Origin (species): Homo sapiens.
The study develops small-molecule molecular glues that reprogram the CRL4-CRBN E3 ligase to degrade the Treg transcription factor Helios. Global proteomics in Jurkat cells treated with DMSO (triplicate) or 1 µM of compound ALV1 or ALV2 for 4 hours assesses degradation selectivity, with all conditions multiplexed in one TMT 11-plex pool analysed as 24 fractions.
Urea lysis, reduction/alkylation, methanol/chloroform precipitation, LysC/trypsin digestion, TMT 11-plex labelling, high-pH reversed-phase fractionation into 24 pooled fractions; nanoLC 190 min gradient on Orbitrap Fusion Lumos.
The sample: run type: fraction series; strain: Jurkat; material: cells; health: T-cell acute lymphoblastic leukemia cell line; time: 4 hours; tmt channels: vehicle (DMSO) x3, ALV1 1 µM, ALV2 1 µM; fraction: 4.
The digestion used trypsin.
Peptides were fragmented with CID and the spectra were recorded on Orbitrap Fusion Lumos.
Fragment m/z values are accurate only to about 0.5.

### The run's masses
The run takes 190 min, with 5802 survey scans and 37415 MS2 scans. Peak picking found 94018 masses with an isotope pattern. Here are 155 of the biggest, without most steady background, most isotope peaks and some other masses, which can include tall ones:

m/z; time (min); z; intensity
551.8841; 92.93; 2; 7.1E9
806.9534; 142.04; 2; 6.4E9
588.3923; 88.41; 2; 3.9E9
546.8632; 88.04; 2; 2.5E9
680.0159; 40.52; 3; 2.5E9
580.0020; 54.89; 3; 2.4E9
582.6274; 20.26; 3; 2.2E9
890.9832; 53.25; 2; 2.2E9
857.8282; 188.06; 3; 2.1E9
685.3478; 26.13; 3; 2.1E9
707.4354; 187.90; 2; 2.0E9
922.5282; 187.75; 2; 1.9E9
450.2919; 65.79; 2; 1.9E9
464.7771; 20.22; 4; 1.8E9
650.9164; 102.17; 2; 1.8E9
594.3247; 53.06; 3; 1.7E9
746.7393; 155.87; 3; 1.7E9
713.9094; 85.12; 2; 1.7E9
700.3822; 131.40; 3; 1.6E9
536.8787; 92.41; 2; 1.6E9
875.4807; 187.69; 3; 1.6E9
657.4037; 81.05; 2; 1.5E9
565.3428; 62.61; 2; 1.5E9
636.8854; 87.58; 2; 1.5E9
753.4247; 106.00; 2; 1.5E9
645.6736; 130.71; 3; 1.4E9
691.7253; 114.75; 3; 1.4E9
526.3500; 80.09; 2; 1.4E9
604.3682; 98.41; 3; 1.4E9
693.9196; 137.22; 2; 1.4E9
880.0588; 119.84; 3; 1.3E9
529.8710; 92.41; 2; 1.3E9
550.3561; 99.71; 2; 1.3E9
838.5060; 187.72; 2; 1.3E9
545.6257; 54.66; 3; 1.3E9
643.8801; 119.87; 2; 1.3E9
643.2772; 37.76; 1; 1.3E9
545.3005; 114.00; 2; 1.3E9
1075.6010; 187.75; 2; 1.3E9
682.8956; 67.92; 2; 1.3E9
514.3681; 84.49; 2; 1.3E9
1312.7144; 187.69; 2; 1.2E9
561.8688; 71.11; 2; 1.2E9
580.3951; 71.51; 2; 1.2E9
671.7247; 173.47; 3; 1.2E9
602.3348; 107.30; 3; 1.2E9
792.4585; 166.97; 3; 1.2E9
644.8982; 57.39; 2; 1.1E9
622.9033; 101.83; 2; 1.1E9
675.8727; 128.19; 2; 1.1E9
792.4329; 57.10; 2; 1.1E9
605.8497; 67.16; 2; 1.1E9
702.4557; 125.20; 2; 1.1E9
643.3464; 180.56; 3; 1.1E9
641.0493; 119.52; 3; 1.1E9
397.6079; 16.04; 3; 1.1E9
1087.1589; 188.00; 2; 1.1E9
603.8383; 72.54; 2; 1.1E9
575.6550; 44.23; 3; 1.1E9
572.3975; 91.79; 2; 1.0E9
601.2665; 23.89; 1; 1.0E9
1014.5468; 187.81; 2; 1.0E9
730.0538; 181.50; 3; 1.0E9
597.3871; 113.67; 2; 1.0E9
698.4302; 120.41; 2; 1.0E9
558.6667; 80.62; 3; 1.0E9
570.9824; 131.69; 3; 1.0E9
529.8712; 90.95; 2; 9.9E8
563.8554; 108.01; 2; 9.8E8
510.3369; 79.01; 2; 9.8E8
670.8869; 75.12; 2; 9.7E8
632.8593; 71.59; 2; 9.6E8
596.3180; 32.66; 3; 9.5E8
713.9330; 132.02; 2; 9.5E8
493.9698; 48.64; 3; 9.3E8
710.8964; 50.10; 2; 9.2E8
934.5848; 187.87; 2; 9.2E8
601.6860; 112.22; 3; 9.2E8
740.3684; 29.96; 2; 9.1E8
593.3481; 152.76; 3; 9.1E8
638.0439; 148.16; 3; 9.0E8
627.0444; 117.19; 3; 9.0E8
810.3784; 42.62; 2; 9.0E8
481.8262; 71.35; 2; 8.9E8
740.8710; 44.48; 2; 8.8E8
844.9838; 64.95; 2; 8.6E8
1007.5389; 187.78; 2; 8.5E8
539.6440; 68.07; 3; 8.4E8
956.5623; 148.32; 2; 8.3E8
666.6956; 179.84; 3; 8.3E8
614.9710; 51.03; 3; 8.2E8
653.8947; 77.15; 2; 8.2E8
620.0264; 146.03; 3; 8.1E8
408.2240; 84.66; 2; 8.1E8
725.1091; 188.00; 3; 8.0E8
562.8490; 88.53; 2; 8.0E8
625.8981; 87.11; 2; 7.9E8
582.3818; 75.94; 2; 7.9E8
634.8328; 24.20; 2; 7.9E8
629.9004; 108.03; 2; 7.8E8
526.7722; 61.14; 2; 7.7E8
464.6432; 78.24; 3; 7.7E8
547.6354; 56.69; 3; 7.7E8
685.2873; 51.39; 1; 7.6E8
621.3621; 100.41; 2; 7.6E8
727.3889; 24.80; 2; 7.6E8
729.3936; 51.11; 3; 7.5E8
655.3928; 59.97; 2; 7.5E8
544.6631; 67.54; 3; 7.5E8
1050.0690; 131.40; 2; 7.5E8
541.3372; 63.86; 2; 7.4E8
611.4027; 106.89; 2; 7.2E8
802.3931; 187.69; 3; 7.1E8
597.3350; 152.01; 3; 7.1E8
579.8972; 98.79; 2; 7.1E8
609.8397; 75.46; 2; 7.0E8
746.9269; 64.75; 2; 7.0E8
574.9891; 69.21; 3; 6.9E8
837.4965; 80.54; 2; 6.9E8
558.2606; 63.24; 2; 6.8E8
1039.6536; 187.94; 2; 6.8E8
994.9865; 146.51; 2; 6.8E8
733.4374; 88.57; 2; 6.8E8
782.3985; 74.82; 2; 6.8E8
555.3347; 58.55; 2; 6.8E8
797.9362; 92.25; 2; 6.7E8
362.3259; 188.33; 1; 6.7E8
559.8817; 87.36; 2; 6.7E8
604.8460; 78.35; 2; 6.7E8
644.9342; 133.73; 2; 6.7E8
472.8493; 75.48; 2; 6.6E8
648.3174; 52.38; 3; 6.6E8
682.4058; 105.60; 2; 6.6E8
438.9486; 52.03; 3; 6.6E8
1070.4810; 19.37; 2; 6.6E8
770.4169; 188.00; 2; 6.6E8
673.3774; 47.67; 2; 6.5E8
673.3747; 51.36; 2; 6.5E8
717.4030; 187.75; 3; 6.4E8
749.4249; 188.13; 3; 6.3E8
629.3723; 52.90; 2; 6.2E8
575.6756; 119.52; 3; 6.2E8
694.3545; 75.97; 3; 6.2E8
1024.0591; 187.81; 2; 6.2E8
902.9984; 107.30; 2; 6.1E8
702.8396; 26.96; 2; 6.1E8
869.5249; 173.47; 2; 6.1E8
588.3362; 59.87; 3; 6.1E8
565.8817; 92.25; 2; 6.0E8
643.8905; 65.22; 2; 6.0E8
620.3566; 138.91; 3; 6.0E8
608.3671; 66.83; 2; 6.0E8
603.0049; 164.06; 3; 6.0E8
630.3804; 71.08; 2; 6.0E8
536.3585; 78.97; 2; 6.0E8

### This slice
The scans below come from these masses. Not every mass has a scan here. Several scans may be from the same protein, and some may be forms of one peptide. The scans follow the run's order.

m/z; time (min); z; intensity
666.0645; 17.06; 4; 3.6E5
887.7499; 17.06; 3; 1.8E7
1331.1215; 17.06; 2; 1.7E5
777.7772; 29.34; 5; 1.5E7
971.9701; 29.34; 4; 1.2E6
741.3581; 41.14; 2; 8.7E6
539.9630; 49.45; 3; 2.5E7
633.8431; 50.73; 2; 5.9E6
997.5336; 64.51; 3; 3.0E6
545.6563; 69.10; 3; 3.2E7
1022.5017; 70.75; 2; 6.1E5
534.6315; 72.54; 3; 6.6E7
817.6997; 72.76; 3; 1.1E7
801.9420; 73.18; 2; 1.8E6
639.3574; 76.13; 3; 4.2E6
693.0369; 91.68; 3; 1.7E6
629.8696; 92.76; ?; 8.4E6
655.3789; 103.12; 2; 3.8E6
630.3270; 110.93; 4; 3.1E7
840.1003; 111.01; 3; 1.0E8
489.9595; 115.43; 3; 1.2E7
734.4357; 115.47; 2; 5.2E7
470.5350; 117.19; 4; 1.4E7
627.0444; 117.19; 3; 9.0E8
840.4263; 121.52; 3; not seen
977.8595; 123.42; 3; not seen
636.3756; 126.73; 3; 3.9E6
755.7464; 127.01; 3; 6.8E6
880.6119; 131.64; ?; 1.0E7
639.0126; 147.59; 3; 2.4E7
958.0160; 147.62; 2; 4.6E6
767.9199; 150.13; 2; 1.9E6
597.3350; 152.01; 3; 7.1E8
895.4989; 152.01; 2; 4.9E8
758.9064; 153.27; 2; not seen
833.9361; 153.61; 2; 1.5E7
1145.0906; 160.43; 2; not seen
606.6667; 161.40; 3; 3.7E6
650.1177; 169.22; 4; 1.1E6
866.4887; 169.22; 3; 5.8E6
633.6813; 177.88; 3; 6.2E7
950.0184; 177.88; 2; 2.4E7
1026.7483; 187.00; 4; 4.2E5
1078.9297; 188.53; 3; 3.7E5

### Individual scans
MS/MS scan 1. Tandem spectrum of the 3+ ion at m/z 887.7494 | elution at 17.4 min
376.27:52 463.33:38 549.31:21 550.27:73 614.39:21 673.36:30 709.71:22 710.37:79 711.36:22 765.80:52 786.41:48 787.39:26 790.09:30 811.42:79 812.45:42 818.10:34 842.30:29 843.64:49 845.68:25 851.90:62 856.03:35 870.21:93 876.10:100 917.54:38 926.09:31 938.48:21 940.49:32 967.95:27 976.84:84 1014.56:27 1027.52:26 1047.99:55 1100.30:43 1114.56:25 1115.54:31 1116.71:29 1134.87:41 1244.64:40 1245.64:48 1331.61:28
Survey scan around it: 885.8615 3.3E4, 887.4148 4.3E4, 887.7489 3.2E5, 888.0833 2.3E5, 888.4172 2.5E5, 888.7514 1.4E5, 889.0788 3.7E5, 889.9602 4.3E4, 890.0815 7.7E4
Sequence: (tmt)-NSNQLGGNTESSESSETC(cam)SSK(tmt) 0.99
Protein: CCR4-NOT transcription complex subunit 10 (CNOT10, Q9H9A5)
Peaks accounted for:
  376.27 y1
  463.33 y2
  550.27 y3
  673.36 b4
  709.71 b12(2+) or y11(2+)
  710.37 y4
  711.36 y4+i
  786.41 b5
  787.39 b5+i
  811.42 y5
  812.45 y5+i
  818.10 b14(2+)
  926.09 b16(2+)
  938.48 y16(2+)
  940.49 y6
  976.84 b17(2+)
  1014.56 b8
  1027.52 y7
  1100.30 b19(2+)
  1114.56 y8
  1115.54 b9
  1244.64 b10
  1331.61 b11

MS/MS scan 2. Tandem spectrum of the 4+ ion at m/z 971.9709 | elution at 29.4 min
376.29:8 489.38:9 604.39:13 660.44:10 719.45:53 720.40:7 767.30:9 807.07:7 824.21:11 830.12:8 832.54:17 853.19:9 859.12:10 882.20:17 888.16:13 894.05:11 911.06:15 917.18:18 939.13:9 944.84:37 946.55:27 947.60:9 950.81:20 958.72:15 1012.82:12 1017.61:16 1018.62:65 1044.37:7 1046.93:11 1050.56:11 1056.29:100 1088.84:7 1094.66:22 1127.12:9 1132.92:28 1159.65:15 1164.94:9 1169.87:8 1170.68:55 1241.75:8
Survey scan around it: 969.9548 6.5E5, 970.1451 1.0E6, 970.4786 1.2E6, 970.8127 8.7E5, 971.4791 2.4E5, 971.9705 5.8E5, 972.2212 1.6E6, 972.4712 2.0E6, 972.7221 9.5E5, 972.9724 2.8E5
Sequence: (tmt)-EQHQHSDLDSNQTHSSGTVTSSSSTANIDDLK(tmt) 0.90
Protein: Cytoskeleton-associated protein 5 (CKAP5, Q14008)
Peaks accounted for:
  376.29 y1
  489.38 y2
  604.39 y3
  660.44 b9(2+)
  719.45 y4
  720.40 y4+i
  807.07 b20(3+)
  832.54 y5
  946.55 y6
  947.60 y6+i
  1017.61 y7
  1018.62 b27(3+)
  1056.29 b28(3+)
  1094.66 b29(3+)
  1159.65 b19(2+)
  1170.68 b31(3+)

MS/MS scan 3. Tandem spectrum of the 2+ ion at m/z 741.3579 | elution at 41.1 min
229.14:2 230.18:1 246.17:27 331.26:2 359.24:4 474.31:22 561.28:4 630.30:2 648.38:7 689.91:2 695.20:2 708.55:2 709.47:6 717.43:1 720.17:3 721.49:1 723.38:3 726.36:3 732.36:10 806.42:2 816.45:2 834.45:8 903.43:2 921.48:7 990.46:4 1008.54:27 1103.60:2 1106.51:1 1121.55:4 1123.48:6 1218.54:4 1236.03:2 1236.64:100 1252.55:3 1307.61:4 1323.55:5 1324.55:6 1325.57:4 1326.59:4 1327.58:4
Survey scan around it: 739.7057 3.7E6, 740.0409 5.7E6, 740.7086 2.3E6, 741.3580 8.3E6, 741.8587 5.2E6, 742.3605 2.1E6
Sequence: (tmt)-EDSSWSSLDAR 0.98
Protein: Kinase suppressor of Ras 1 (KSR1, Q8IVT5)
Peaks accounted for:
  229.14 y2-NH3
  246.17 y2
  331.26 a1
  359.24 b1
  474.31 y4 or b2
  732.36 p-H2O(2+)
  1008.54 y9 or b7
  1103.60 b8-H2O
  1106.51 y10-NH3
  1121.55 b8
  1123.48 y10
  1218.54 b9-H2O
  1236.64 b9
  1307.61 b10

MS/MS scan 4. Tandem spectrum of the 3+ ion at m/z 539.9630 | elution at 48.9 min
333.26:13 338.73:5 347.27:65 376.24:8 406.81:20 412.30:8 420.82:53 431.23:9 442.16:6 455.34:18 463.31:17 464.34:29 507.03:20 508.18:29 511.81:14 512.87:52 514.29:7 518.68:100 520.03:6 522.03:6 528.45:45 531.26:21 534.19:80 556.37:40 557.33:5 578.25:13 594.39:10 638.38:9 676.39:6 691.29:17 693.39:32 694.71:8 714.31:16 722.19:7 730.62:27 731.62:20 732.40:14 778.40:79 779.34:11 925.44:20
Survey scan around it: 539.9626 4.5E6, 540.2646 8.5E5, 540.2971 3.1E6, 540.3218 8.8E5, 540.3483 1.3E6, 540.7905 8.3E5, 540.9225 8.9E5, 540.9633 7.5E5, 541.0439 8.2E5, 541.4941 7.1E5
Sequence: (tmt)-VLNHFSIM(ox)QQR 0.99
Protein: General transcription factor IIF subunit 1 (GTF2F1, P35269)
Peaks accounted for:
  347.27 b4(2+)
  420.82 b5(2+)
  431.23 y3
  442.16 b2
  455.34 b6-H2O(2+)
  463.31 y7(2+)
  464.34 b6(2+)
  511.81 b7-H2O(2+)
  528.45 a3
  534.19 p-H2O(3+)
  556.37 b3
  557.33 b3+i
  578.25 y4
  594.39 b8(2+)
  676.39 b4-NH3
  691.29 y5
  693.39 b4
  778.40 y6
  779.34 y6+i
  925.44 y7

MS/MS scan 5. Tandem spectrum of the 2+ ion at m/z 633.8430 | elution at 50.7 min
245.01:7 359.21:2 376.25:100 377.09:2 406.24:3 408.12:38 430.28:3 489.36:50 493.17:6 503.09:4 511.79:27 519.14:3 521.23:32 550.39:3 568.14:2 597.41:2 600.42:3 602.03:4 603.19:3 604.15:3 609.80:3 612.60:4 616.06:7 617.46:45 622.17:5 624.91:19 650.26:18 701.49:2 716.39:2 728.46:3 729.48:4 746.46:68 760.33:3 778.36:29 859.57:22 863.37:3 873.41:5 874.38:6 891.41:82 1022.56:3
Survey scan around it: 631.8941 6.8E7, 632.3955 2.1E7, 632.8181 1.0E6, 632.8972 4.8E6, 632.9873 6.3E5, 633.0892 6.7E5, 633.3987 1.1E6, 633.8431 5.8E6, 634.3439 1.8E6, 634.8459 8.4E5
Sequence: DEYIEQLK(tmt) 0.99
Protein: Cytoskeleton-associated protein 5 (CKAP5, Q14008)
Peaks accounted for:
  245.01 b2
  359.21 y1-NH3
  376.25 y1
  377.09 y1+i
  408.12 b3
  430.28 y5(2+)
  489.36 y2
  511.79 y6(2+)
  521.23 b4
  600.42 y3-NH3
  617.46 y3
  624.91 p-H2O(2+)
  650.26 b5
  728.46 y4-H2O
  729.48 y4-NH3
  746.46 y4
  760.33 b6-H2O
  778.36 b6
  859.57 y5
  863.37 a7
  873.41 b7-H2O
  874.38 b7-NH3
  891.41 b7
  1022.56 y6

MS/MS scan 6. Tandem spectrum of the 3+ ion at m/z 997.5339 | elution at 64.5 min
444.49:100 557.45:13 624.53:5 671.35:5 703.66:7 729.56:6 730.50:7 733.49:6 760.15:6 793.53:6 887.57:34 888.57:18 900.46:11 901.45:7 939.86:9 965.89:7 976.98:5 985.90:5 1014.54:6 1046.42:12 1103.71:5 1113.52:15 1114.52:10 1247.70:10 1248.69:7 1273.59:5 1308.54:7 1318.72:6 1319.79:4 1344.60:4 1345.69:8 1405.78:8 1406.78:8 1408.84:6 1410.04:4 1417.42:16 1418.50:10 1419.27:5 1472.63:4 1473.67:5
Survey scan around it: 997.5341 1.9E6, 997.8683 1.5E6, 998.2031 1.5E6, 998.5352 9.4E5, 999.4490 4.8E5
Sequence: (tmt)-ALQENDNVC(cam)AQLSAGSTDPGK(tmt)K(tmt) 0.99
Protein: CCR4-NOT transcription complex subunit 10 (CNOT10, Q9H9A5)
Peaks accounted for:
  444.49 y4(2+)
  557.45 b8(2+)
  624.53 y8(2+)
  671.35 b4
  733.49 y2
  760.15 y11(2+)
  793.53 b12(2+)
  887.57 y4
  888.57 y4+i
  900.46 b6
  901.45 b6+i
  939.86 y14(2+)
  985.90 b17-H2O(2+)
  1014.54 b7
  1046.42 y16(2+)
  1113.52 b8
  1114.52 b8+i
  1247.70 y8
  1248.69 y8+i
  1273.59 b9
  1318.72 y9
  1319.79 y9+i
  1344.60 b10
  1345.69 y21(2+)
  1405.78 y10
  1406.78 y10+i
  1472.63 b11
  1473.67 b11+i

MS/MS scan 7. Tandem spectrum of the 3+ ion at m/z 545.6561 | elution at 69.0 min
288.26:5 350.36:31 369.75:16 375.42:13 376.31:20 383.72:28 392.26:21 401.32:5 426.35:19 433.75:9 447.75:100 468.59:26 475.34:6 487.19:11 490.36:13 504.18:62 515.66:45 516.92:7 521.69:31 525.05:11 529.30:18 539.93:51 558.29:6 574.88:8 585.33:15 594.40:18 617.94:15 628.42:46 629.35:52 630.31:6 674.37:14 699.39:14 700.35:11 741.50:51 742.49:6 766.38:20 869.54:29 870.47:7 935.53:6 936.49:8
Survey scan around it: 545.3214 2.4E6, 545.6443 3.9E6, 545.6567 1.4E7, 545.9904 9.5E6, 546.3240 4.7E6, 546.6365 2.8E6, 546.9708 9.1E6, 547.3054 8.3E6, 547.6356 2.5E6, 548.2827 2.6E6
Sequence: (tmt)-QEAAHQIVQLIR 0.99
Protein: 5' exonuclease Apollo (DCLRE1B, Q9H816)
Peaks accounted for:
  288.26 y2
  383.72 b5(2+) or y10(3+)
  401.32 y3
  447.75 b6(2+)
  487.19 b2
  504.18 b7(2+) or y8(2+)
  529.30 y4
  558.29 b3
  574.88 y10(2+)
  617.94 b9(2+)
  628.42 y5
  629.35 b4
  674.37 b10(2+)
  741.50 y6
  742.49 y6+i
  766.38 b5
  869.54 y7
  870.47 y7+i

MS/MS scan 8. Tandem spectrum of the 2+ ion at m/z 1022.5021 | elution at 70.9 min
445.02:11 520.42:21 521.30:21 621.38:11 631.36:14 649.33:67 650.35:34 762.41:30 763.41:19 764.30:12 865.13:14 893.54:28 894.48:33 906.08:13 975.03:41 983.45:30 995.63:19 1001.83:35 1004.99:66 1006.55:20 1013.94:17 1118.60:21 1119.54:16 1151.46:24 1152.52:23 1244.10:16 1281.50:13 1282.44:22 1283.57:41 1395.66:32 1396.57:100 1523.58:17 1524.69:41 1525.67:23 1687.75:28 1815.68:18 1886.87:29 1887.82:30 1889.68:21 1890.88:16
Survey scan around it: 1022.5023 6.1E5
Sequence: (tmt)-GAYGAIMEEEDEGSK(tmt) 0.99
Protein: Chromodomain-helicase-DNA-binding protein 9 (CHD9, Q3L8U1)
Peaks accounted for:
  520.42 y3
  521.30 b3
  621.38 a5
  631.36 b5-H2O or y4-H2O
  649.33 y4 or b5
  762.41 b6
  763.41 b6+i
  893.54 y6 or b7
  1151.46 y8
  1282.44 y9
  1395.66 y10
  1523.58 y12
  1524.69 b12
  1525.67 b12+i

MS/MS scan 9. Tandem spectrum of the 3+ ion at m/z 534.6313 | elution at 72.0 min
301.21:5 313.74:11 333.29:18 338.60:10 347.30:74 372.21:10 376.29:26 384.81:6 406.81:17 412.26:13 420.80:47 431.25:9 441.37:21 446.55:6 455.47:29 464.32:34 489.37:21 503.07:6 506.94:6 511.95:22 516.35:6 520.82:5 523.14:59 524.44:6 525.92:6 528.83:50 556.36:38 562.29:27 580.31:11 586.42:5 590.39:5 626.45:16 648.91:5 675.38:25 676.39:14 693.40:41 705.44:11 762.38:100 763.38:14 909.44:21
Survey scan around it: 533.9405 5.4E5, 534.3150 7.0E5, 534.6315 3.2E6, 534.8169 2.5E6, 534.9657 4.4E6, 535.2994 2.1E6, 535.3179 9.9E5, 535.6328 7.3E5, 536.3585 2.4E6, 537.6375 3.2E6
Relative to scan 4, the neutral mass is about 16.00 Da lighter. Recurring here: that scan's b3, b4, b4(2+), b5(2+), b6(2+) and y3. Shifted by that mass, divided by the ion's charge: that scan's b8(2+) to 586.42, y4 to 562.29, y5 to 675.38, y6 to 762.38, y7 to 909.44.
Sequence: (tmt)-VLNHFSIMQQR 0.99
Protein: General transcription factor IIF subunit 1 (GTF2F1, P35269)
Peaks accounted for:
  301.21 a1
  347.30 b4(2+)
  420.80 b5(2+)
  431.25 y3
  455.47 y7(2+) or b6-H2O(2+)
  464.32 b6(2+)
  511.95 b7-H2O(2+)
  520.82 b7(2+)
  528.83 p-H2O(3+)
  556.36 b3
  562.29 y4
  586.42 b8(2+)
  675.38 y5
  693.40 b4
  705.44 b10-H2O(2+)
  762.38 y6
  763.38 y6+i
  909.44 y7

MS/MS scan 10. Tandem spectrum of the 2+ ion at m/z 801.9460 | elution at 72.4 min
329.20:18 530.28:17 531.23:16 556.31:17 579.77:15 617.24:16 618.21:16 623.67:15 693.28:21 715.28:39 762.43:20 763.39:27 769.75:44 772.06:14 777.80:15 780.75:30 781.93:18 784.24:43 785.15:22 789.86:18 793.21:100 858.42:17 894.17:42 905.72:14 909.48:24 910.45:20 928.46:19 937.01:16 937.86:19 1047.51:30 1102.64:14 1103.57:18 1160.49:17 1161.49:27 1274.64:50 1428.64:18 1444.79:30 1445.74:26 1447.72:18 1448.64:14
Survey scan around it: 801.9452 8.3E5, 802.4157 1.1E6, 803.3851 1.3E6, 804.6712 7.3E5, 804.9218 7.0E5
Sequence: (tmt)-VLNHFSIMQQR isolated at M+1 0.70 / (tmt)-VLNHFSIMQQ(deam)R 0.20 / (tmt)-VLNHFSIMQ(deam)QR 0.10
The 1 Da shift has two readings: isotope or deamidation.
Protein: General transcription factor IIF subunit 1 (GTF2F1, P35269)
Peaks accounted for, assuming the first:
  329.20 b1
  556.31 b3
  693.28 b4
  762.43 y6
  909.48 y7
  1160.49 y9

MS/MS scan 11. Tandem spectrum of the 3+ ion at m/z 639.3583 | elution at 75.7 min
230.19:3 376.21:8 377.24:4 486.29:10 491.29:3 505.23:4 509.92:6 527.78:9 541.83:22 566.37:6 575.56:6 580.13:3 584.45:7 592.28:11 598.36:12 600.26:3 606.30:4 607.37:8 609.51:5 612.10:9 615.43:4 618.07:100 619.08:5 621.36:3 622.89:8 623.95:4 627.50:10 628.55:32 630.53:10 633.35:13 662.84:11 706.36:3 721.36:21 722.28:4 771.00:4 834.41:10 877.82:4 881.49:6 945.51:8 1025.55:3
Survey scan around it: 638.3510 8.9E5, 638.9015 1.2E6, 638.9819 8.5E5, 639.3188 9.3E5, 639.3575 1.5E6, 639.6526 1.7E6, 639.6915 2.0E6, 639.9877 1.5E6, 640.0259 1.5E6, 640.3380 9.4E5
Sequence: (tmt)-ALAVM(ox)VDHLESEK(tmt) 0.99
Protein: Cytoskeleton-associated protein 5 (CKAP5, Q14008)
Peaks accounted for:
  376.21 y1
  486.29 y6(2+)
  505.23 y2
  541.83 b8(2+)
  566.37 b4-H2O
  584.45 b4
  592.28 y3
  598.36 b9(2+)
  633.35 p-H2O(3+)
  662.84 b10(2+)
  706.36 b11(2+)
  721.36 y4
  722.28 y4+i
  771.00 b12(2+)
  834.41 y5
  945.51 b7

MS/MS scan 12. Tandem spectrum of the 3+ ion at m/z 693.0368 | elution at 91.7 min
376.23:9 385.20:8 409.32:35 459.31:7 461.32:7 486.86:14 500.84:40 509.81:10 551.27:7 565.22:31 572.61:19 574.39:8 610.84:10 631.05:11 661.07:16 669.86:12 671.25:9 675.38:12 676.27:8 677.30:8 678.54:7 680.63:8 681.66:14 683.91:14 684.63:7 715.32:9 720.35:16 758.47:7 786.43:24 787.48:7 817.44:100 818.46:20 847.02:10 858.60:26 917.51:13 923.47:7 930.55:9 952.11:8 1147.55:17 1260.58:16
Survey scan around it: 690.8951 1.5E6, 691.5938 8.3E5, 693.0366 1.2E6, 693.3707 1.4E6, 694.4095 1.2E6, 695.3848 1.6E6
Sequence: (tmt)-AAS(fo)DIAMTELPPTHPIR 0.80
Protein: 14-3-3 protein epsilon (YWHAE, P62258), if the peptide is right
Peaks accounted for:
  385.20 y3
  409.32 y7(2+)
  500.84 b8-H2O(2+)
  509.81 b8(2+)
  565.22 b9-H2O(2+)
  631.05 b10(2+)
  681.66 y12(2+)
  715.32 b5
  720.35 y6
  758.47 a6
  786.43 b6
  787.48 b6+i
  817.44 y7
  818.46 y7+i
  847.02 b14(2+)
  917.51 b7
  930.55 y8
  952.11 b16(2+)
  1147.55 b9
  1260.58 b10

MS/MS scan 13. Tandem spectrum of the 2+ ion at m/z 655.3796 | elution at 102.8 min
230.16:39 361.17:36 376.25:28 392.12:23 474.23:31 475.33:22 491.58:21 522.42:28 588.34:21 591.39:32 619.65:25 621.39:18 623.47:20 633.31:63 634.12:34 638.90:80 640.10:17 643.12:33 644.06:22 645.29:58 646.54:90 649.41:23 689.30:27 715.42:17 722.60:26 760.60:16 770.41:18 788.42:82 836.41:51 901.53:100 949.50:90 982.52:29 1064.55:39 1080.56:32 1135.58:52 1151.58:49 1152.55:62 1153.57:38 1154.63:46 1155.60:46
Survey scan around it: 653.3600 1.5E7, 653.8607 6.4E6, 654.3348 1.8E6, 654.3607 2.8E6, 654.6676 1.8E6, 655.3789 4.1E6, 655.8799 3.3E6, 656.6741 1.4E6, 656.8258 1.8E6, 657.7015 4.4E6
Sequence: (tmt)-MLNTVLYAR 0.99
Protein: Protein arginine N-methyltransferase 1 (PRMT1, Q99873)
Peaks accounted for:
  361.17 b1
  392.12 y3-NH3
  474.23 b2
  522.42 y4
  588.34 b3
  621.39 y5
  646.54 p-H2O(2+)
  689.30 b4
  770.41 b5-H2O
  788.42 b5
  836.41 y7
  901.53 b6
  949.50 y8
  1064.55 b7
  1135.58 b8

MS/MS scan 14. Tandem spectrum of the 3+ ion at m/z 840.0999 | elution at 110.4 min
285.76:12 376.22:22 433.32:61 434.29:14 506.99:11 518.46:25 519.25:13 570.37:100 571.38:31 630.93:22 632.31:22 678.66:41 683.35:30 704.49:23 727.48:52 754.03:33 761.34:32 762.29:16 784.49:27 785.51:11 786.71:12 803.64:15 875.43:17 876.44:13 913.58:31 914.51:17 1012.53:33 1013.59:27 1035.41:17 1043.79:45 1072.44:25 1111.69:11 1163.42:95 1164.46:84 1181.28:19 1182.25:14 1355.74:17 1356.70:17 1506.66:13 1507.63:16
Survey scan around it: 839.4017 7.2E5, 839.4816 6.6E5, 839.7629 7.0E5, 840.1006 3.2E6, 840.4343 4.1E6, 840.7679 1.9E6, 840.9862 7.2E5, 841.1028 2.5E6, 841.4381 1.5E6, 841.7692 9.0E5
Sequence: (tmt)-C(cam)ELENC(cam)QPFVVETLHGK(tmt) 0.99
Protein: Amidophosphoribosyltransferase (PPAT, Q06203)
Peaks accounted for:
  285.76 y3(2+)
  376.22 y1
  433.32 y2
  434.29 y2+i
  506.99 y7(2+)
  570.37 y3
  571.38 y3+i
  630.93 b8(2+)
  632.31 b3
  678.66 y10(2+)
  683.35 y4
  704.49 b9(2+)
  754.03 b10(2+)
  761.34 b4
  762.29 b4+i
  784.49 y5
  785.51 y5+i
  803.64 b11(2+)
  875.43 b5
  913.58 y6
  914.51 y6+i
  1012.53 y7
  1013.59 y7+i
  1035.41 b6
  1043.79 b15(2+)
  1072.44 b16(2+)
  1111.69 y8
  1163.42 b7
  1164.46 b7+i
  1355.74 y10
  1356.70 y10+i
  1506.66 b10

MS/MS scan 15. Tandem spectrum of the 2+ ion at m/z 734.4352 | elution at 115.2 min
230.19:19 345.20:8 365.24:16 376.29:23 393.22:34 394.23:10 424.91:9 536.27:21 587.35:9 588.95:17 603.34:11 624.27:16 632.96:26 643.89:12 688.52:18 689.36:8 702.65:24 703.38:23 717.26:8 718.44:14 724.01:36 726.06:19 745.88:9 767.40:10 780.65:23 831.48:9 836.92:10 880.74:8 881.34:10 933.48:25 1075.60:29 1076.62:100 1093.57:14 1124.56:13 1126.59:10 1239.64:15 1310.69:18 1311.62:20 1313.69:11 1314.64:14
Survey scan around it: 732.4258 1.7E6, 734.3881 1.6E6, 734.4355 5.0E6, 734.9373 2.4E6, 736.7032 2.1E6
Sequence: (tmt)-YPFEVQVK(tmt) 0.98
Protein: T-cell surface glycoprotein CD1c (CD1C, P29017)
Peaks accounted for:
  365.24 a1
  376.29 y1
  393.22 b1
  394.23 b1+i
  603.34 y3
  702.65 y4
  831.48 y5
  1075.60 y7

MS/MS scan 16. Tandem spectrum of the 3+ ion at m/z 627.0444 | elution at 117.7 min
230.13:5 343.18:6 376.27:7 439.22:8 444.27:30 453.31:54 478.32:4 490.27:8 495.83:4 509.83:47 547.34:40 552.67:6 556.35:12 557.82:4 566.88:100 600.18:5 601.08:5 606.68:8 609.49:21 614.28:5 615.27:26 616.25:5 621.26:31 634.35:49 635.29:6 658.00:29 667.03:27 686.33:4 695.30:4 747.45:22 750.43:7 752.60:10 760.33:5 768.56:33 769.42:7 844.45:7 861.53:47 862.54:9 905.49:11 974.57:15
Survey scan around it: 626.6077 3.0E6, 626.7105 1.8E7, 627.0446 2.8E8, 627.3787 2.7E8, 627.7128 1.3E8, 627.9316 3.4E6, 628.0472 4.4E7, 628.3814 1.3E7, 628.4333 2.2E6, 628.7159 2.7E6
Sequence: (tmt)-LPNLTHLNLSGNK(tmt) 0.99
Protein: Acidic leucine-rich nuclear phosphoprotein 32 family member B (ANP32B, Q92688)
Peaks accounted for:
  343.18 b1
  376.27 y1
  444.27 b6-H2O(2+)
  453.31 b6(2+)
  490.27 y2
  509.83 b7(2+)
  547.34 y3
  556.35 y8(2+)
  557.82 b8-H2O(2+)
  566.88 b8(2+)
  621.26 p-H2O(3+)
  634.35 y4
  635.29 y4+i
  658.00 b10-H2O(2+)
  667.03 b10(2+)
  695.30 b11(2+)
  747.45 y5
  750.43 b5-H2O
  752.60 b12(2+)
  768.56 b5
  769.42 b5+i
  844.45 y6-NH3
  861.53 y6
  862.54 y6+i
  905.49 b6
  974.57 y7

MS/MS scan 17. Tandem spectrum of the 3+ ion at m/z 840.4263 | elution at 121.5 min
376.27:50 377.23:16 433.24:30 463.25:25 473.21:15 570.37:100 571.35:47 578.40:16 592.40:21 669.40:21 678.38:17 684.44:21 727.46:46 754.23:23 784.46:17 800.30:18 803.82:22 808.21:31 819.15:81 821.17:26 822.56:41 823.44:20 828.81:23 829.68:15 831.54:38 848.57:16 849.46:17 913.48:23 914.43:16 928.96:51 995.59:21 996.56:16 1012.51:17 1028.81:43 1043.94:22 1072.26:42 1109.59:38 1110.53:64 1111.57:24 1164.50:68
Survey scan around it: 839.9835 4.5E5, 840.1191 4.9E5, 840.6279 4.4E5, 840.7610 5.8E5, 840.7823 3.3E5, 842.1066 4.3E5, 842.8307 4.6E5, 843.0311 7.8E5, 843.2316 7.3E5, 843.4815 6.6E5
Compared with scan 14, the neutral mass is about 0.98 Da heavier. Recurring here: that scan's b16(2+), y1, y2, y3, y5, y6, y7 and y10(2+).
Sequence: (tmt)-C(cam)ELEN(deam)C(cam)QPFVVETLHGK(tmt) 0.85 / (tmt)-C(cam)ELENC(cam)Q(deam)PFVVETLHGK(tmt) 0.10
The site of the modification is ambiguous.
Protein: Amidophosphoribosyltransferase (PPAT, Q06203)
Peaks accounted for, assuming the first:
  376.27 y1
  377.23 y1+i
  433.24 y2
  570.37 y3
  571.35 y3+i
  669.40 y10-H2O(2+)
  678.38 y10(2+)
  754.23 b10(2+)
  784.46 y5
  803.82 b11(2+)
  822.56 y12(2+)
  913.48 y6
  914.43 y6+i
  995.59 y7-NH3
  996.56 y7-NH3+i
  1012.51 y7
  1043.94 b15(2+)
  1072.26 b16(2+)
  1164.50 b7

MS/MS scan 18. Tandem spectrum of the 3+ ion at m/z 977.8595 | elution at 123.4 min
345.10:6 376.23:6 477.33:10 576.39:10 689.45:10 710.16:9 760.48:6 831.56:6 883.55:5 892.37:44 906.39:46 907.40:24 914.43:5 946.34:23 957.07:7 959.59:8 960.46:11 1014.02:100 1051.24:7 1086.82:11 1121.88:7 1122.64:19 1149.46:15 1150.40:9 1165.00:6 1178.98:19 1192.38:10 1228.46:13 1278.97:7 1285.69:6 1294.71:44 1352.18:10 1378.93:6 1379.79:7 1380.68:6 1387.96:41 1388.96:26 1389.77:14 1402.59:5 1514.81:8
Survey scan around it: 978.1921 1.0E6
Sequence: (tmt)-DGFGGQDGGELRPLQSEGAAALVTK(tmt) 0.99
Protein: Prolyl hydroxylase EGLN2 (EGLN2, Q96KS0)
Peaks accounted for:
  345.10 b1
  376.23 y1
  477.33 y2
  576.39 y3
  689.45 y4
  710.16 b12(2+)
  760.48 y5
  831.56 y6
  892.37 y15(2+)
  906.39 b7
  907.40 b7+i
  946.34 b8-NH3
  959.59 y8
  1014.02 y18(2+)
  1051.24 b19(2+)
  1086.82 b20(2+)
  1149.46 b10
  1150.40 b10+i
  1178.98 b22(2+)
  1192.38 y22(2+)
  1228.46 b23(2+)
  1278.97 b24(2+)

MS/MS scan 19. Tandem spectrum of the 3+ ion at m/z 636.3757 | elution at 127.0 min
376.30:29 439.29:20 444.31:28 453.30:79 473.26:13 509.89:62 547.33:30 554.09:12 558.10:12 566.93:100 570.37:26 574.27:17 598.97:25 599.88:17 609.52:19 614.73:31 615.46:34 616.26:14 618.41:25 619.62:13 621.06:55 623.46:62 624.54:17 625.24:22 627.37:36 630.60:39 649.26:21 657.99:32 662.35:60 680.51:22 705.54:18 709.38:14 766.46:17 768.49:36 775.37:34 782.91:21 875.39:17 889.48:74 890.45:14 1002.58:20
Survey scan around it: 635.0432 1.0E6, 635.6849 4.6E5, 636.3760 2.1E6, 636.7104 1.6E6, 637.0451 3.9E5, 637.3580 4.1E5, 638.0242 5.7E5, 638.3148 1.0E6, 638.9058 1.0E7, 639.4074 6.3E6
Relative to scan 16, the neutral mass is about 27.99 Da heavier. Recurring here: that scan's b5, b6(2+), b7(2+), b8(2+), y1 and y3. Shifted by that mass, divided by the ion's charge: scan 16's b11(2+) to 709.38, b12(2+) to 766.46, y4 to 662.35, y5 to 775.37, y6 to 889.48.
Sequence: (tmt)-LPNLTHLNLS(fo)GNK(tmt) 0.90
Protein: Acidic leucine-rich nuclear phosphoprotein 32 family member B (ANP32B, Q92688)
Peaks accounted for:
  376.30 y1
  444.31 b6-H2O(2+)
  453.30 b6(2+)
  473.26 y2-NH3
  509.89 b7(2+)
  547.33 y3
  566.93 b8(2+)
  570.37 y8(2+)
  621.06 y9(2+)
  623.46 b9(2+)
  630.60 p-H2O(3+)
  662.35 y4
  709.38 b11(2+)
  766.46 b12(2+)
  768.49 b5
  775.37 y5
  782.91 y12(2+)
  889.48 y6
  890.45 y6+i
  1002.58 y7

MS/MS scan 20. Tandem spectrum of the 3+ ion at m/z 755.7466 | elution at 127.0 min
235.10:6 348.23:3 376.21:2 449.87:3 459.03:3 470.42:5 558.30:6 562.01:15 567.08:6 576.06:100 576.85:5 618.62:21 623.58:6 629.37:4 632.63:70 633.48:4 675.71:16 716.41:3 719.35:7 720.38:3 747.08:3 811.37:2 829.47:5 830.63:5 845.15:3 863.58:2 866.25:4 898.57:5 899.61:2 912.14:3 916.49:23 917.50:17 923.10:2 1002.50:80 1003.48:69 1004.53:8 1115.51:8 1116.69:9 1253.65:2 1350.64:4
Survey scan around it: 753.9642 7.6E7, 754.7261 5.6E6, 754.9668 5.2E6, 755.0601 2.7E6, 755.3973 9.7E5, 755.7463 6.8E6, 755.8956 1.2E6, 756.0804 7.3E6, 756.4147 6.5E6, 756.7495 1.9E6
Sequence: (tmt)-GATGISLSPHLPGELAIC(cam)SR 0.99
Protein: TATA box-binding protein-associated factor RNA polymerase I subunit C (TAF1C, Q15572)
Peaks accounted for:
  558.30 y10(2+)
  576.06 b10(2+)
  618.62 y11-NH3(2+)
  629.37 b5
  632.63 b11(2+)
  675.71 y12(2+)
  716.41 b6
  719.35 y6
  720.38 y6+i
  811.37 b7-H2O
  829.47 b7
  898.57 b8-H2O
  899.61 b8-H2O+i
  916.49 b8
  917.50 b8+i
  1002.50 y9
  1115.51 y10

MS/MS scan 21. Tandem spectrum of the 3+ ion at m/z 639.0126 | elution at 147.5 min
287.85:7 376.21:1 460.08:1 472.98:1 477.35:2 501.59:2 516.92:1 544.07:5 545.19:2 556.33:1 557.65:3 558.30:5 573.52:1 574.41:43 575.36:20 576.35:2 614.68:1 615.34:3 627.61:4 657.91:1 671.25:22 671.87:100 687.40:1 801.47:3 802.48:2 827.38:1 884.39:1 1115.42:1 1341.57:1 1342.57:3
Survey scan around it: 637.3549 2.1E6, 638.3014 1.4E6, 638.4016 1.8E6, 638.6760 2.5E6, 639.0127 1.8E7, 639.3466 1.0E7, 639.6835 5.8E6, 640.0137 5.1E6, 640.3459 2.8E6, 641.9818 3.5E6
Sequence: (tmt)-YPC(cam)FM(ox)GINIPTK(tmt) 0.90
Protein: Amidophosphoribosyltransferase (PPAT, Q06203)
Peaks accounted for:
  287.85 y3(2+)
  477.35 y2
  557.65 b7(2+)
  574.41 y3
  575.36 y3+i
  671.25 b9(2+)
  801.47 y5
  802.48 y5+i

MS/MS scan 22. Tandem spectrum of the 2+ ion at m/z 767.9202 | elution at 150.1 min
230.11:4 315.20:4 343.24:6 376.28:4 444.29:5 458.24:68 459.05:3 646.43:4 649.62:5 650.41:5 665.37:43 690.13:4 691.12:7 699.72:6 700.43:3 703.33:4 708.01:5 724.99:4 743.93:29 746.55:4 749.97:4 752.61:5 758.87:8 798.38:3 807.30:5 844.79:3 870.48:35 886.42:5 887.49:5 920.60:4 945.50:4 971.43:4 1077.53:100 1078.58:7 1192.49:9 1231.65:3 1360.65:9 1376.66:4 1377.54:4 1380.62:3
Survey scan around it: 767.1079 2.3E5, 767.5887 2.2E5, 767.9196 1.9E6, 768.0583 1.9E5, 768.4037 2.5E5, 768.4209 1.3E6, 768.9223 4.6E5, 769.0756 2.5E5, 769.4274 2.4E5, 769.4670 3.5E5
Sequence: (tmt)-IDPSLDTFLER 0.99
Protein: Zinc finger protein Rlf (RLF, Q13129)
Peaks accounted for:
  315.20 a1
  343.24 b1
  458.24 b2
  459.05 b2+i
  665.37 y5
  758.87 p-H2O(2+)
  870.48 b6
  971.43 b7
  1077.53 y9
  1078.58 y9+i
  1192.49 y10
  1231.65 b9
  1360.65 b10

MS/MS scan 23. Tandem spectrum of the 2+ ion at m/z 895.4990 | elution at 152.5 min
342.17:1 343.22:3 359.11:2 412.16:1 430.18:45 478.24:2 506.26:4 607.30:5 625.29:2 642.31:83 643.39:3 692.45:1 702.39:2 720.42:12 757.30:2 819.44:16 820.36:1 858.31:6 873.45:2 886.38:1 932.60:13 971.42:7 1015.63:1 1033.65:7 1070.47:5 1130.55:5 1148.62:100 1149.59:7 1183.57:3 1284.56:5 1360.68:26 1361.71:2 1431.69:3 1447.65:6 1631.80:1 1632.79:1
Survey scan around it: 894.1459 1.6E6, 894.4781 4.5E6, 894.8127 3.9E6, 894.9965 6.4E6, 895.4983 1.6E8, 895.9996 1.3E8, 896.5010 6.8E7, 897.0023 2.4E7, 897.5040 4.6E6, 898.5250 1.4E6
Sequence: (tmt)-LYTLVLTDPDAPSR 0.99
Protein: Phosphatidylethanolamine-binding protein 1 (PEBP1, P30086)
Peaks accounted for:
  343.22 b1
  359.11 y3
  412.16 y4-H2O
  430.18 y4
  478.24 a2
  506.26 b2
  607.30 b3
  642.31 y6
  643.39 y6+i
  702.39 b4-H2O
  720.42 b4
  819.44 b5
  820.36 b5+i
  858.31 y8
  932.60 b6
  971.42 y9
  1015.63 b7-H2O
  1033.65 b7
  1070.47 y10
  1130.55 b8-H2O
  1148.62 b8
  1149.59 b8+i
  1183.57 y11
  1284.56 y12
  1360.68 b10
  1361.71 b10+i
  1431.69 b11
  1447.65 y13

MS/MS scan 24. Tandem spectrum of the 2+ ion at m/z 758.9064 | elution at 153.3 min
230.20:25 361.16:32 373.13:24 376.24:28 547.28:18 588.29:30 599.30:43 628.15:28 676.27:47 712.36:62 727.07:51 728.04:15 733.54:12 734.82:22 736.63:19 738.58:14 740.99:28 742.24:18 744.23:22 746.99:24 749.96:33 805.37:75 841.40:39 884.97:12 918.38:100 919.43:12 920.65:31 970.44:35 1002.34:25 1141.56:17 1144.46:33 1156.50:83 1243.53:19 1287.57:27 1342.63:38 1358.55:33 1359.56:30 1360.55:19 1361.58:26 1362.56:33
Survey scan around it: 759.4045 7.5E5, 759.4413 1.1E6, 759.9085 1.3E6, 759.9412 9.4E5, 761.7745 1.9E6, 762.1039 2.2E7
Sequence: (tmt)-MWEELPEVVR 0.99
Protein: D-beta-hydroxybutyrate dehydrogenase, mitochondrial (BDH1, Q02338)
Peaks accounted for:
  361.16 b1
  373.13 y3
  547.28 b2
  599.30 y5
  676.27 b3
  712.36 y6
  749.96 p-H2O(2+)
  805.37 b4
  841.40 y7
  918.38 b5
  919.43 b5+i
  970.44 y8
  1144.46 b7
  1156.50 y9
  1243.53 b8
  1342.63 b9

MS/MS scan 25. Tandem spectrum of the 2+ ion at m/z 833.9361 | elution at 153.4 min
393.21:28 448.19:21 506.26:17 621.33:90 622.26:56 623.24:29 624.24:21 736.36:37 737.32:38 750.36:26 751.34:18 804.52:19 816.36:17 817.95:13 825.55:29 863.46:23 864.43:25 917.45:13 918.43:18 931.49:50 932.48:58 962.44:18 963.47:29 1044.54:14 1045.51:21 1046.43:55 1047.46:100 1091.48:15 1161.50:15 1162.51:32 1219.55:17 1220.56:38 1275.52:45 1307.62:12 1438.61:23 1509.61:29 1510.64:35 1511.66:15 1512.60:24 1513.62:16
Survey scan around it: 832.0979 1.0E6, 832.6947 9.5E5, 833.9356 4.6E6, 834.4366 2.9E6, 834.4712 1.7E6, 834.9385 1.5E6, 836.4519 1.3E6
Sequence: (tmt)-YLDEIVQESWR 0.99
Protein: Trimethylguanosine synthase (TGS1, Q96RS0)
Peaks accounted for:
  393.21 b1
  448.19 y3
  506.26 b2
  621.33 b3
  750.36 b4
  804.52 y6
  863.46 b5
  917.45 y7
  962.44 b6
  1046.43 y8
  1161.50 y9
  1219.55 b8

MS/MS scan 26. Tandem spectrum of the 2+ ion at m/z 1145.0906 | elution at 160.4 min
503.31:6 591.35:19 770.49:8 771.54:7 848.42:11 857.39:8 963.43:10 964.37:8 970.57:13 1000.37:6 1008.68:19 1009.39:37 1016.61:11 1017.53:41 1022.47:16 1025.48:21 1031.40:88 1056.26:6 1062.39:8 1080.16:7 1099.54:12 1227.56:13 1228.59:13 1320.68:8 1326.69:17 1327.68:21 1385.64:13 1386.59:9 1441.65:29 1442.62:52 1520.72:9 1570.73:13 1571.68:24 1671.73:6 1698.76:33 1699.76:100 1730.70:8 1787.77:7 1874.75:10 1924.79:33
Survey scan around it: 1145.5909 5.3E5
Sequence: (tmt)-WSGPLSLQEVDEQPQHPL 0.99
Protein: Phosphatidylethanolamine-binding protein 1 (PEBP1, P30086)
Peaks accounted for:
  503.31 b2
  591.35 y5
  770.49 b5
  848.42 y7
  857.39 b6
  963.43 y8
  970.57 b7
  1031.40 b16(2+)
  1062.39 y9
  1227.56 b9
  1326.69 b10
  1441.65 b11
  1570.73 b12
  1698.76 b13

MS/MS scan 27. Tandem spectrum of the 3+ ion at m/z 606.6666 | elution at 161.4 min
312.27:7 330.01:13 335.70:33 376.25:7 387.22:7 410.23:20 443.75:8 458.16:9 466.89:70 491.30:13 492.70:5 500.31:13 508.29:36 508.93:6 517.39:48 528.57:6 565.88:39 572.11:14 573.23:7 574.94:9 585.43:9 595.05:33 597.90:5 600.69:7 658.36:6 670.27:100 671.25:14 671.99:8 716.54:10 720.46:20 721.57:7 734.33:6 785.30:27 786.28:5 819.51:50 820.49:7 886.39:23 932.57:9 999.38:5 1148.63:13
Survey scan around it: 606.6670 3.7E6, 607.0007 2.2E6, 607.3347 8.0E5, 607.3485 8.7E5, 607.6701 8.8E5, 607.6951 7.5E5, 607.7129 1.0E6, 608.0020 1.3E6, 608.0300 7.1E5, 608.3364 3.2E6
Compared with scan 23, the neutral mass is about 27.99 Da heavier. Recurring here: scan 23's b4, b5, b6 and b8. Moved by the same mass: scan 23's y3 to 387.22, y4 to 458.16, y6 to 670.27, y8 to 886.39, y9 to 999.38.
Sequence: (tmt)-LYTLVLTDPDAPS(fo)R 0.85
Protein: Phosphatidylethanolamine-binding protein 1 (PEBP1, P30086)
Peaks accounted for:
  335.70 y6(2+)
  387.22 y3
  410.23 b5(2+)
  443.75 y8(2+)
  458.16 y4
  466.89 b6(2+)
  491.30 y9-H2O(2+)
  500.31 y9(2+)
  508.29 b7-H2O(2+)
  517.39 b7(2+)
  565.88 b8-H2O(2+)
  574.94 b8(2+)
  600.69 p-H2O(3+)
  670.27 y6
  671.25 y6+i
  671.99 b10-H2O(2+)
  716.54 b11(2+)
  720.46 b4
  721.57 b4+i
  785.30 y7
  786.28 y7+i
  819.51 b5
  820.49 b5+i
  886.39 y8
  932.57 b6
  999.38 y9
  1148.63 b8

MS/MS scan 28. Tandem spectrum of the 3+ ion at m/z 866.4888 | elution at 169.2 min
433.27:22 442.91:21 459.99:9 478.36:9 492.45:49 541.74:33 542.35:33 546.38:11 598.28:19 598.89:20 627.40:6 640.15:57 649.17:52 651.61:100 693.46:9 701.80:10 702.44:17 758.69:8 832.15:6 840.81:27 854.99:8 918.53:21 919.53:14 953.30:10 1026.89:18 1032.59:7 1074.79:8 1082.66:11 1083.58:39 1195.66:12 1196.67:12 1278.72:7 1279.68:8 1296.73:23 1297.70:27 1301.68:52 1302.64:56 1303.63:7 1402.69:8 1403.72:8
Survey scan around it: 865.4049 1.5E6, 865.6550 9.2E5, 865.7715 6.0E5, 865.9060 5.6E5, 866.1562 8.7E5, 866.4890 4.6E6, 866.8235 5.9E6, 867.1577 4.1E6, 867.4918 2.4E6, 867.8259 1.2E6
Sequence: (tmt)-LHFQEVVLTPGDNPQFLGK(tmt) 0.99
Protein: TATA box-binding protein-associated factor RNA polymerase I subunit C (TAF1C, Q15572)
Peaks accounted for:
  433.27 y2
  442.91 b5(2+)
  459.99 y6(2+)
  492.45 b6(2+)
  541.74 b7(2+)
  546.38 y3
  598.28 b8(2+)
  627.40 b3
  649.17 b9(2+)
  651.61 y10(2+)
  693.46 y4
  701.80 y11(2+)
  758.69 y12(2+)
  840.81 b13(2+)
  918.53 y6
  919.53 y6+i
  953.30 b15(2+)
  1026.89 b16(2+)
  1032.59 y7
  1082.66 b7
  1083.58 b17(2+)
  1195.66 b8
  1278.72 b9-H2O
  1279.68 b9-NH3
  1296.73 b9
  1301.68 y10
  1402.69 y11
  1403.72 y11+i

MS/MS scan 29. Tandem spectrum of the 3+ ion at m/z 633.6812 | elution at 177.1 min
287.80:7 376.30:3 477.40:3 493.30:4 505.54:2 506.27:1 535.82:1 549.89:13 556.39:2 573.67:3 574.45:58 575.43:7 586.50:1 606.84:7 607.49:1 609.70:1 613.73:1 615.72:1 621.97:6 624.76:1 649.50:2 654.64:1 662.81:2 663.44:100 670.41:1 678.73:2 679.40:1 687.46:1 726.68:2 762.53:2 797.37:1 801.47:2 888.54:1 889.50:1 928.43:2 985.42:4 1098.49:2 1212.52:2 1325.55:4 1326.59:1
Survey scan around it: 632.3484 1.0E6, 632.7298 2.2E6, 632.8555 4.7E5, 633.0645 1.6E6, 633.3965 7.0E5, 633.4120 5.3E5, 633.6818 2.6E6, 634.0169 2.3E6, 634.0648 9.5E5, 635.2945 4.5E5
Against scan 21, this peptide measures about 15.99 Da lighter. Recurring here: that scan's y3, y3(2+) and y5. Shifted by that mass, divided by the ion's charge: scan 21's b7(2+) to 549.89, b9(2+) to 663.44.
Sequence: (tmt)-YPC(cam)FMGINIPTK(tmt) 0.99
Protein: Amidophosphoribosyltransferase (PPAT, Q06203)
Peaks accounted for:
  287.80 y3(2+)
  376.30 y1
  493.30 b6(2+)
  549.89 b7(2+)
  574.45 y3
  575.43 y3+i
  606.84 b8(2+)
  663.44 b9(2+)
  797.37 b4
  801.47 y5
  928.43 b5
  985.42 b6
  1098.49 b7
  1212.52 b8
  1325.55 b9
  1326.59 b9+i

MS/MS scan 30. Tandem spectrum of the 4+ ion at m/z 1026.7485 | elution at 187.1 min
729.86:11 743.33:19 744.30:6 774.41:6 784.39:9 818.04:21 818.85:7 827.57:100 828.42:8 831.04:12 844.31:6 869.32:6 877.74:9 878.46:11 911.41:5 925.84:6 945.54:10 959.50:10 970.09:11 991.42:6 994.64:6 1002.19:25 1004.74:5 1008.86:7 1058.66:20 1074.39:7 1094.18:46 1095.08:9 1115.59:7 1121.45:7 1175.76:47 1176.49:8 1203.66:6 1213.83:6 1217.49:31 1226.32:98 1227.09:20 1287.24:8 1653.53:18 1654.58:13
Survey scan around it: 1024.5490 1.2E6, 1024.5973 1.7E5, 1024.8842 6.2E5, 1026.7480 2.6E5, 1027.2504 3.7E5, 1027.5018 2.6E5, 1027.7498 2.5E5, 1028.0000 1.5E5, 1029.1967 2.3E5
Sequence: (tmt)-HGIGLSTSSDSEM(ox)ITQLLAYTPPQEQDDTPDWVAR 0.90
Protein: Amidophosphoribosyltransferase (PPAT, Q06203)
Peaks accounted for:
  743.33 y6
  744.30 y6+i
  774.41 b13(2+)
  827.57 y14(2+)
  831.04 b14(2+)
  844.31 y7
  945.54 b16(2+)
  959.50 y8
  1002.19 b17(2+)
  1058.66 b18(2+)
  1074.39 y9
  1094.18 b19(2+)
  1175.76 b20(2+)
  1217.49 b21-H2O(2+) or b21-NH3(2+)
  1226.32 b21(2+)
  1653.53 y14
  1654.58 y14+i

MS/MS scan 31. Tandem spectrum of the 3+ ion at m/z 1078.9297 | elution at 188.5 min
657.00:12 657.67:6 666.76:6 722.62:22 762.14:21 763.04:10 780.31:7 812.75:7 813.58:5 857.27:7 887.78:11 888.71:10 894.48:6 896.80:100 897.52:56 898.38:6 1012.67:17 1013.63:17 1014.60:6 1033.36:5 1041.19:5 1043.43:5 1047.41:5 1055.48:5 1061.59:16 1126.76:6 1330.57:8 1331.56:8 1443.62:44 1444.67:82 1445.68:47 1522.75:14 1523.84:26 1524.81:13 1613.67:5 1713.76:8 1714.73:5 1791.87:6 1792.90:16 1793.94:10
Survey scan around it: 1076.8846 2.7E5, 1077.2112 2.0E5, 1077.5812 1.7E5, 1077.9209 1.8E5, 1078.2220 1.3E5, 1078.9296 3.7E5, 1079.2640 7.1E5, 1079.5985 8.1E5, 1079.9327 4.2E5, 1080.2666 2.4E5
Sequence: (tmt)-TFITSDFMTGIPATPGNEIPVEVVLK(tmt) 0.90
Protein: GMP synthase [glutamine-hydrolyzing] (GMPS, P49915)
Peaks accounted for:
  722.62 b11(2+)
  762.14 y12(2+)
  812.75 y13(2+)
  887.78 y15-H2O(2+) or y15-NH3(2+)
  894.48 b6
  896.80 y15(2+)
  897.52 y6-H2O
  898.38 y6-H2O+i
  1012.67 y7
  1055.48 b18(2+)
  1330.57 b10
  1331.56 b10+i
  1443.62 b11
  1522.75 y12

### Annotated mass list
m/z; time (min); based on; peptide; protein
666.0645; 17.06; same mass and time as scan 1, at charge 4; (tmt)-NSNQLGGNTESSESSETC(cam)SSK(tmt); CNOT10
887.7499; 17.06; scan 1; (tmt)-NSNQLGGNTESSESSETC(cam)SSK(tmt); CNOT10
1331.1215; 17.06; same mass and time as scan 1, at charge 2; (tmt)-NSNQLGGNTESSESSETC(cam)SSK(tmt); CNOT10
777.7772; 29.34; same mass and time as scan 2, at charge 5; (tmt)-EQHQHSDLDSNQTHSSGTVTSSSSTANIDDLK(tmt); CKAP5
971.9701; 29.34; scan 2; (tmt)-EQHQHSDLDSNQTHSSGTVTSSSSTANIDDLK(tmt); CKAP5
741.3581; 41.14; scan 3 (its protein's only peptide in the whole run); (tmt)-EDSSWSSLDAR; KSR1 (rests on one peptide)
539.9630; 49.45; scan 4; (tmt)-VLNHFSIM(ox)QQR; GTF2F1
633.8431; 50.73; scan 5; DEYIEQLK(tmt); CKAP5
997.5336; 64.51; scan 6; (tmt)-ALQENDNVC(cam)AQLSAGSTDPGK(tmt)K(tmt); CNOT10
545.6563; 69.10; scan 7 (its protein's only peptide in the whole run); (tmt)-QEAAHQIVQLIR; DCLRE1B (rests on one peptide)
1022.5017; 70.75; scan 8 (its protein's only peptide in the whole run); (tmt)-GAYGAIMEEEDEGSK(tmt); CHD9 (rests on one peptide)
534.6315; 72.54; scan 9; (tmt)-VLNHFSIMQQR; GTF2F1
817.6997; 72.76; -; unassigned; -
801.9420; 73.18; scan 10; (tmt)-VLNHFSIMQQR isolated at M+1 (uncertain); GTF2F1
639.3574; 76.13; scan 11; (tmt)-ALAVM(ox)VDHLESEK(tmt); CKAP5
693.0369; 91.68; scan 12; (tmt)-AAS(fo)DIAMTELPPTHPIR (uncertain); YWHAE, if the peptide is right
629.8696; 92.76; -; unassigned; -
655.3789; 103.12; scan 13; (tmt)-MLNTVLYAR; PRMT1
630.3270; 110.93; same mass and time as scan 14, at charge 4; (tmt)-C(cam)ELENC(cam)QPFVVETLHGK(tmt); PPAT
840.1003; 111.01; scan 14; (tmt)-C(cam)ELENC(cam)QPFVVETLHGK(tmt); PPAT
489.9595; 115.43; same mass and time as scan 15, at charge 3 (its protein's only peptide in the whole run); (tmt)-YPFEVQVK(tmt); CD1C (rests on one peptide)
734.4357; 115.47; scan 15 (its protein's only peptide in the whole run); (tmt)-YPFEVQVK(tmt); CD1C (rests on one peptide)
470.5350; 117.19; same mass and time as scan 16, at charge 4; (tmt)-LPNLTHLNLSGNK(tmt); ANP32B
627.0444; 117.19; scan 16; (tmt)-LPNLTHLNLSGNK(tmt); ANP32B
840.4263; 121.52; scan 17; (tmt)-C(cam)ELEN(deam)C(cam)QPFVVETLHGK(tmt) (site uncertain); PPAT
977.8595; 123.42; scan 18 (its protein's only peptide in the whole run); (tmt)-DGFGGQDGGELRPLQSEGAAALVTK(tmt); EGLN2 (rests on one peptide)
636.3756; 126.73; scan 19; (tmt)-LPNLTHLNLS(fo)GNK(tmt); ANP32B
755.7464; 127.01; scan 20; (tmt)-GATGISLSPHLPGELAIC(cam)SR; TAF1C
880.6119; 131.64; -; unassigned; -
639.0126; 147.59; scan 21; (tmt)-YPC(cam)FM(ox)GINIPTK(tmt); PPAT
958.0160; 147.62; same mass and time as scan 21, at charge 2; (tmt)-YPC(cam)FM(ox)GINIPTK(tmt); PPAT
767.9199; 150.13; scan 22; (tmt)-IDPSLDTFLER; RLF
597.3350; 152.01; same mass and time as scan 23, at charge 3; (tmt)-LYTLVLTDPDAPSR; PEBP1
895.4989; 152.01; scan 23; (tmt)-LYTLVLTDPDAPSR; PEBP1
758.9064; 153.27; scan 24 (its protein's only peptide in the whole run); (tmt)-MWEELPEVVR; BDH1 (rests on one peptide)
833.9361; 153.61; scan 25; (tmt)-YLDEIVQESWR; TGS1
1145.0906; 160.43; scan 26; (tmt)-WSGPLSLQEVDEQPQHPL; PEBP1
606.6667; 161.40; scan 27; (tmt)-LYTLVLTDPDAPS(fo)R; PEBP1
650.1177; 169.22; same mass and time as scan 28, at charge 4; (tmt)-LHFQEVVLTPGDNPQFLGK(tmt); TAF1C
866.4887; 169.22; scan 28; (tmt)-LHFQEVVLTPGDNPQFLGK(tmt); TAF1C
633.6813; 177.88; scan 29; (tmt)-YPC(cam)FMGINIPTK(tmt); PPAT
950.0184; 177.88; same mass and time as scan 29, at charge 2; (tmt)-YPC(cam)FMGINIPTK(tmt); PPAT
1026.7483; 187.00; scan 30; (tmt)-HGIGLSTSSDSEM(ox)ITQLLAYTPPQEQDDTPDWVAR; PPAT
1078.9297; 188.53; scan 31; (tmt)-TFITSDFMTGIPATPGNEIPVEVVLK(tmt); GMPS

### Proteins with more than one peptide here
- Scans 1 and 6: 2 peptides of CCR4-NOT transcription complex subunit 10 (CNOT10, Q9H9A5). These scans cover residues 319-340 and 487-507 of its 744 residues.
- Scans 2, 5 and 11: 3 peptides of Cytoskeleton-associated protein 5 (CKAP5, Q14008). These scans cover residues 1190-1197, 1223-1235 and 1990-2021 of its 2032 residues.
- Scans 14, 17, 21, 29 and 30: 3 peptides of Amidophosphoribosyltransferase (PPAT, Q06203). These scans cover residues 100-116, 138-172 and 424-435 of its 517 residues.
- Scans 20 and 28: 2 peptides of TATA box-binding protein-associated factor RNA polymerase I subunit C (TAF1C, Q15572). These scans cover residues 240-258 and 338-357 of its 869 residues.
- Scans 23, 26 and 27: 2 peptides of Phosphatidylethanolamine-binding protein 1 (PEBP1, P30086). These scans cover residues 8-25 and 63-76 of its 187 residues.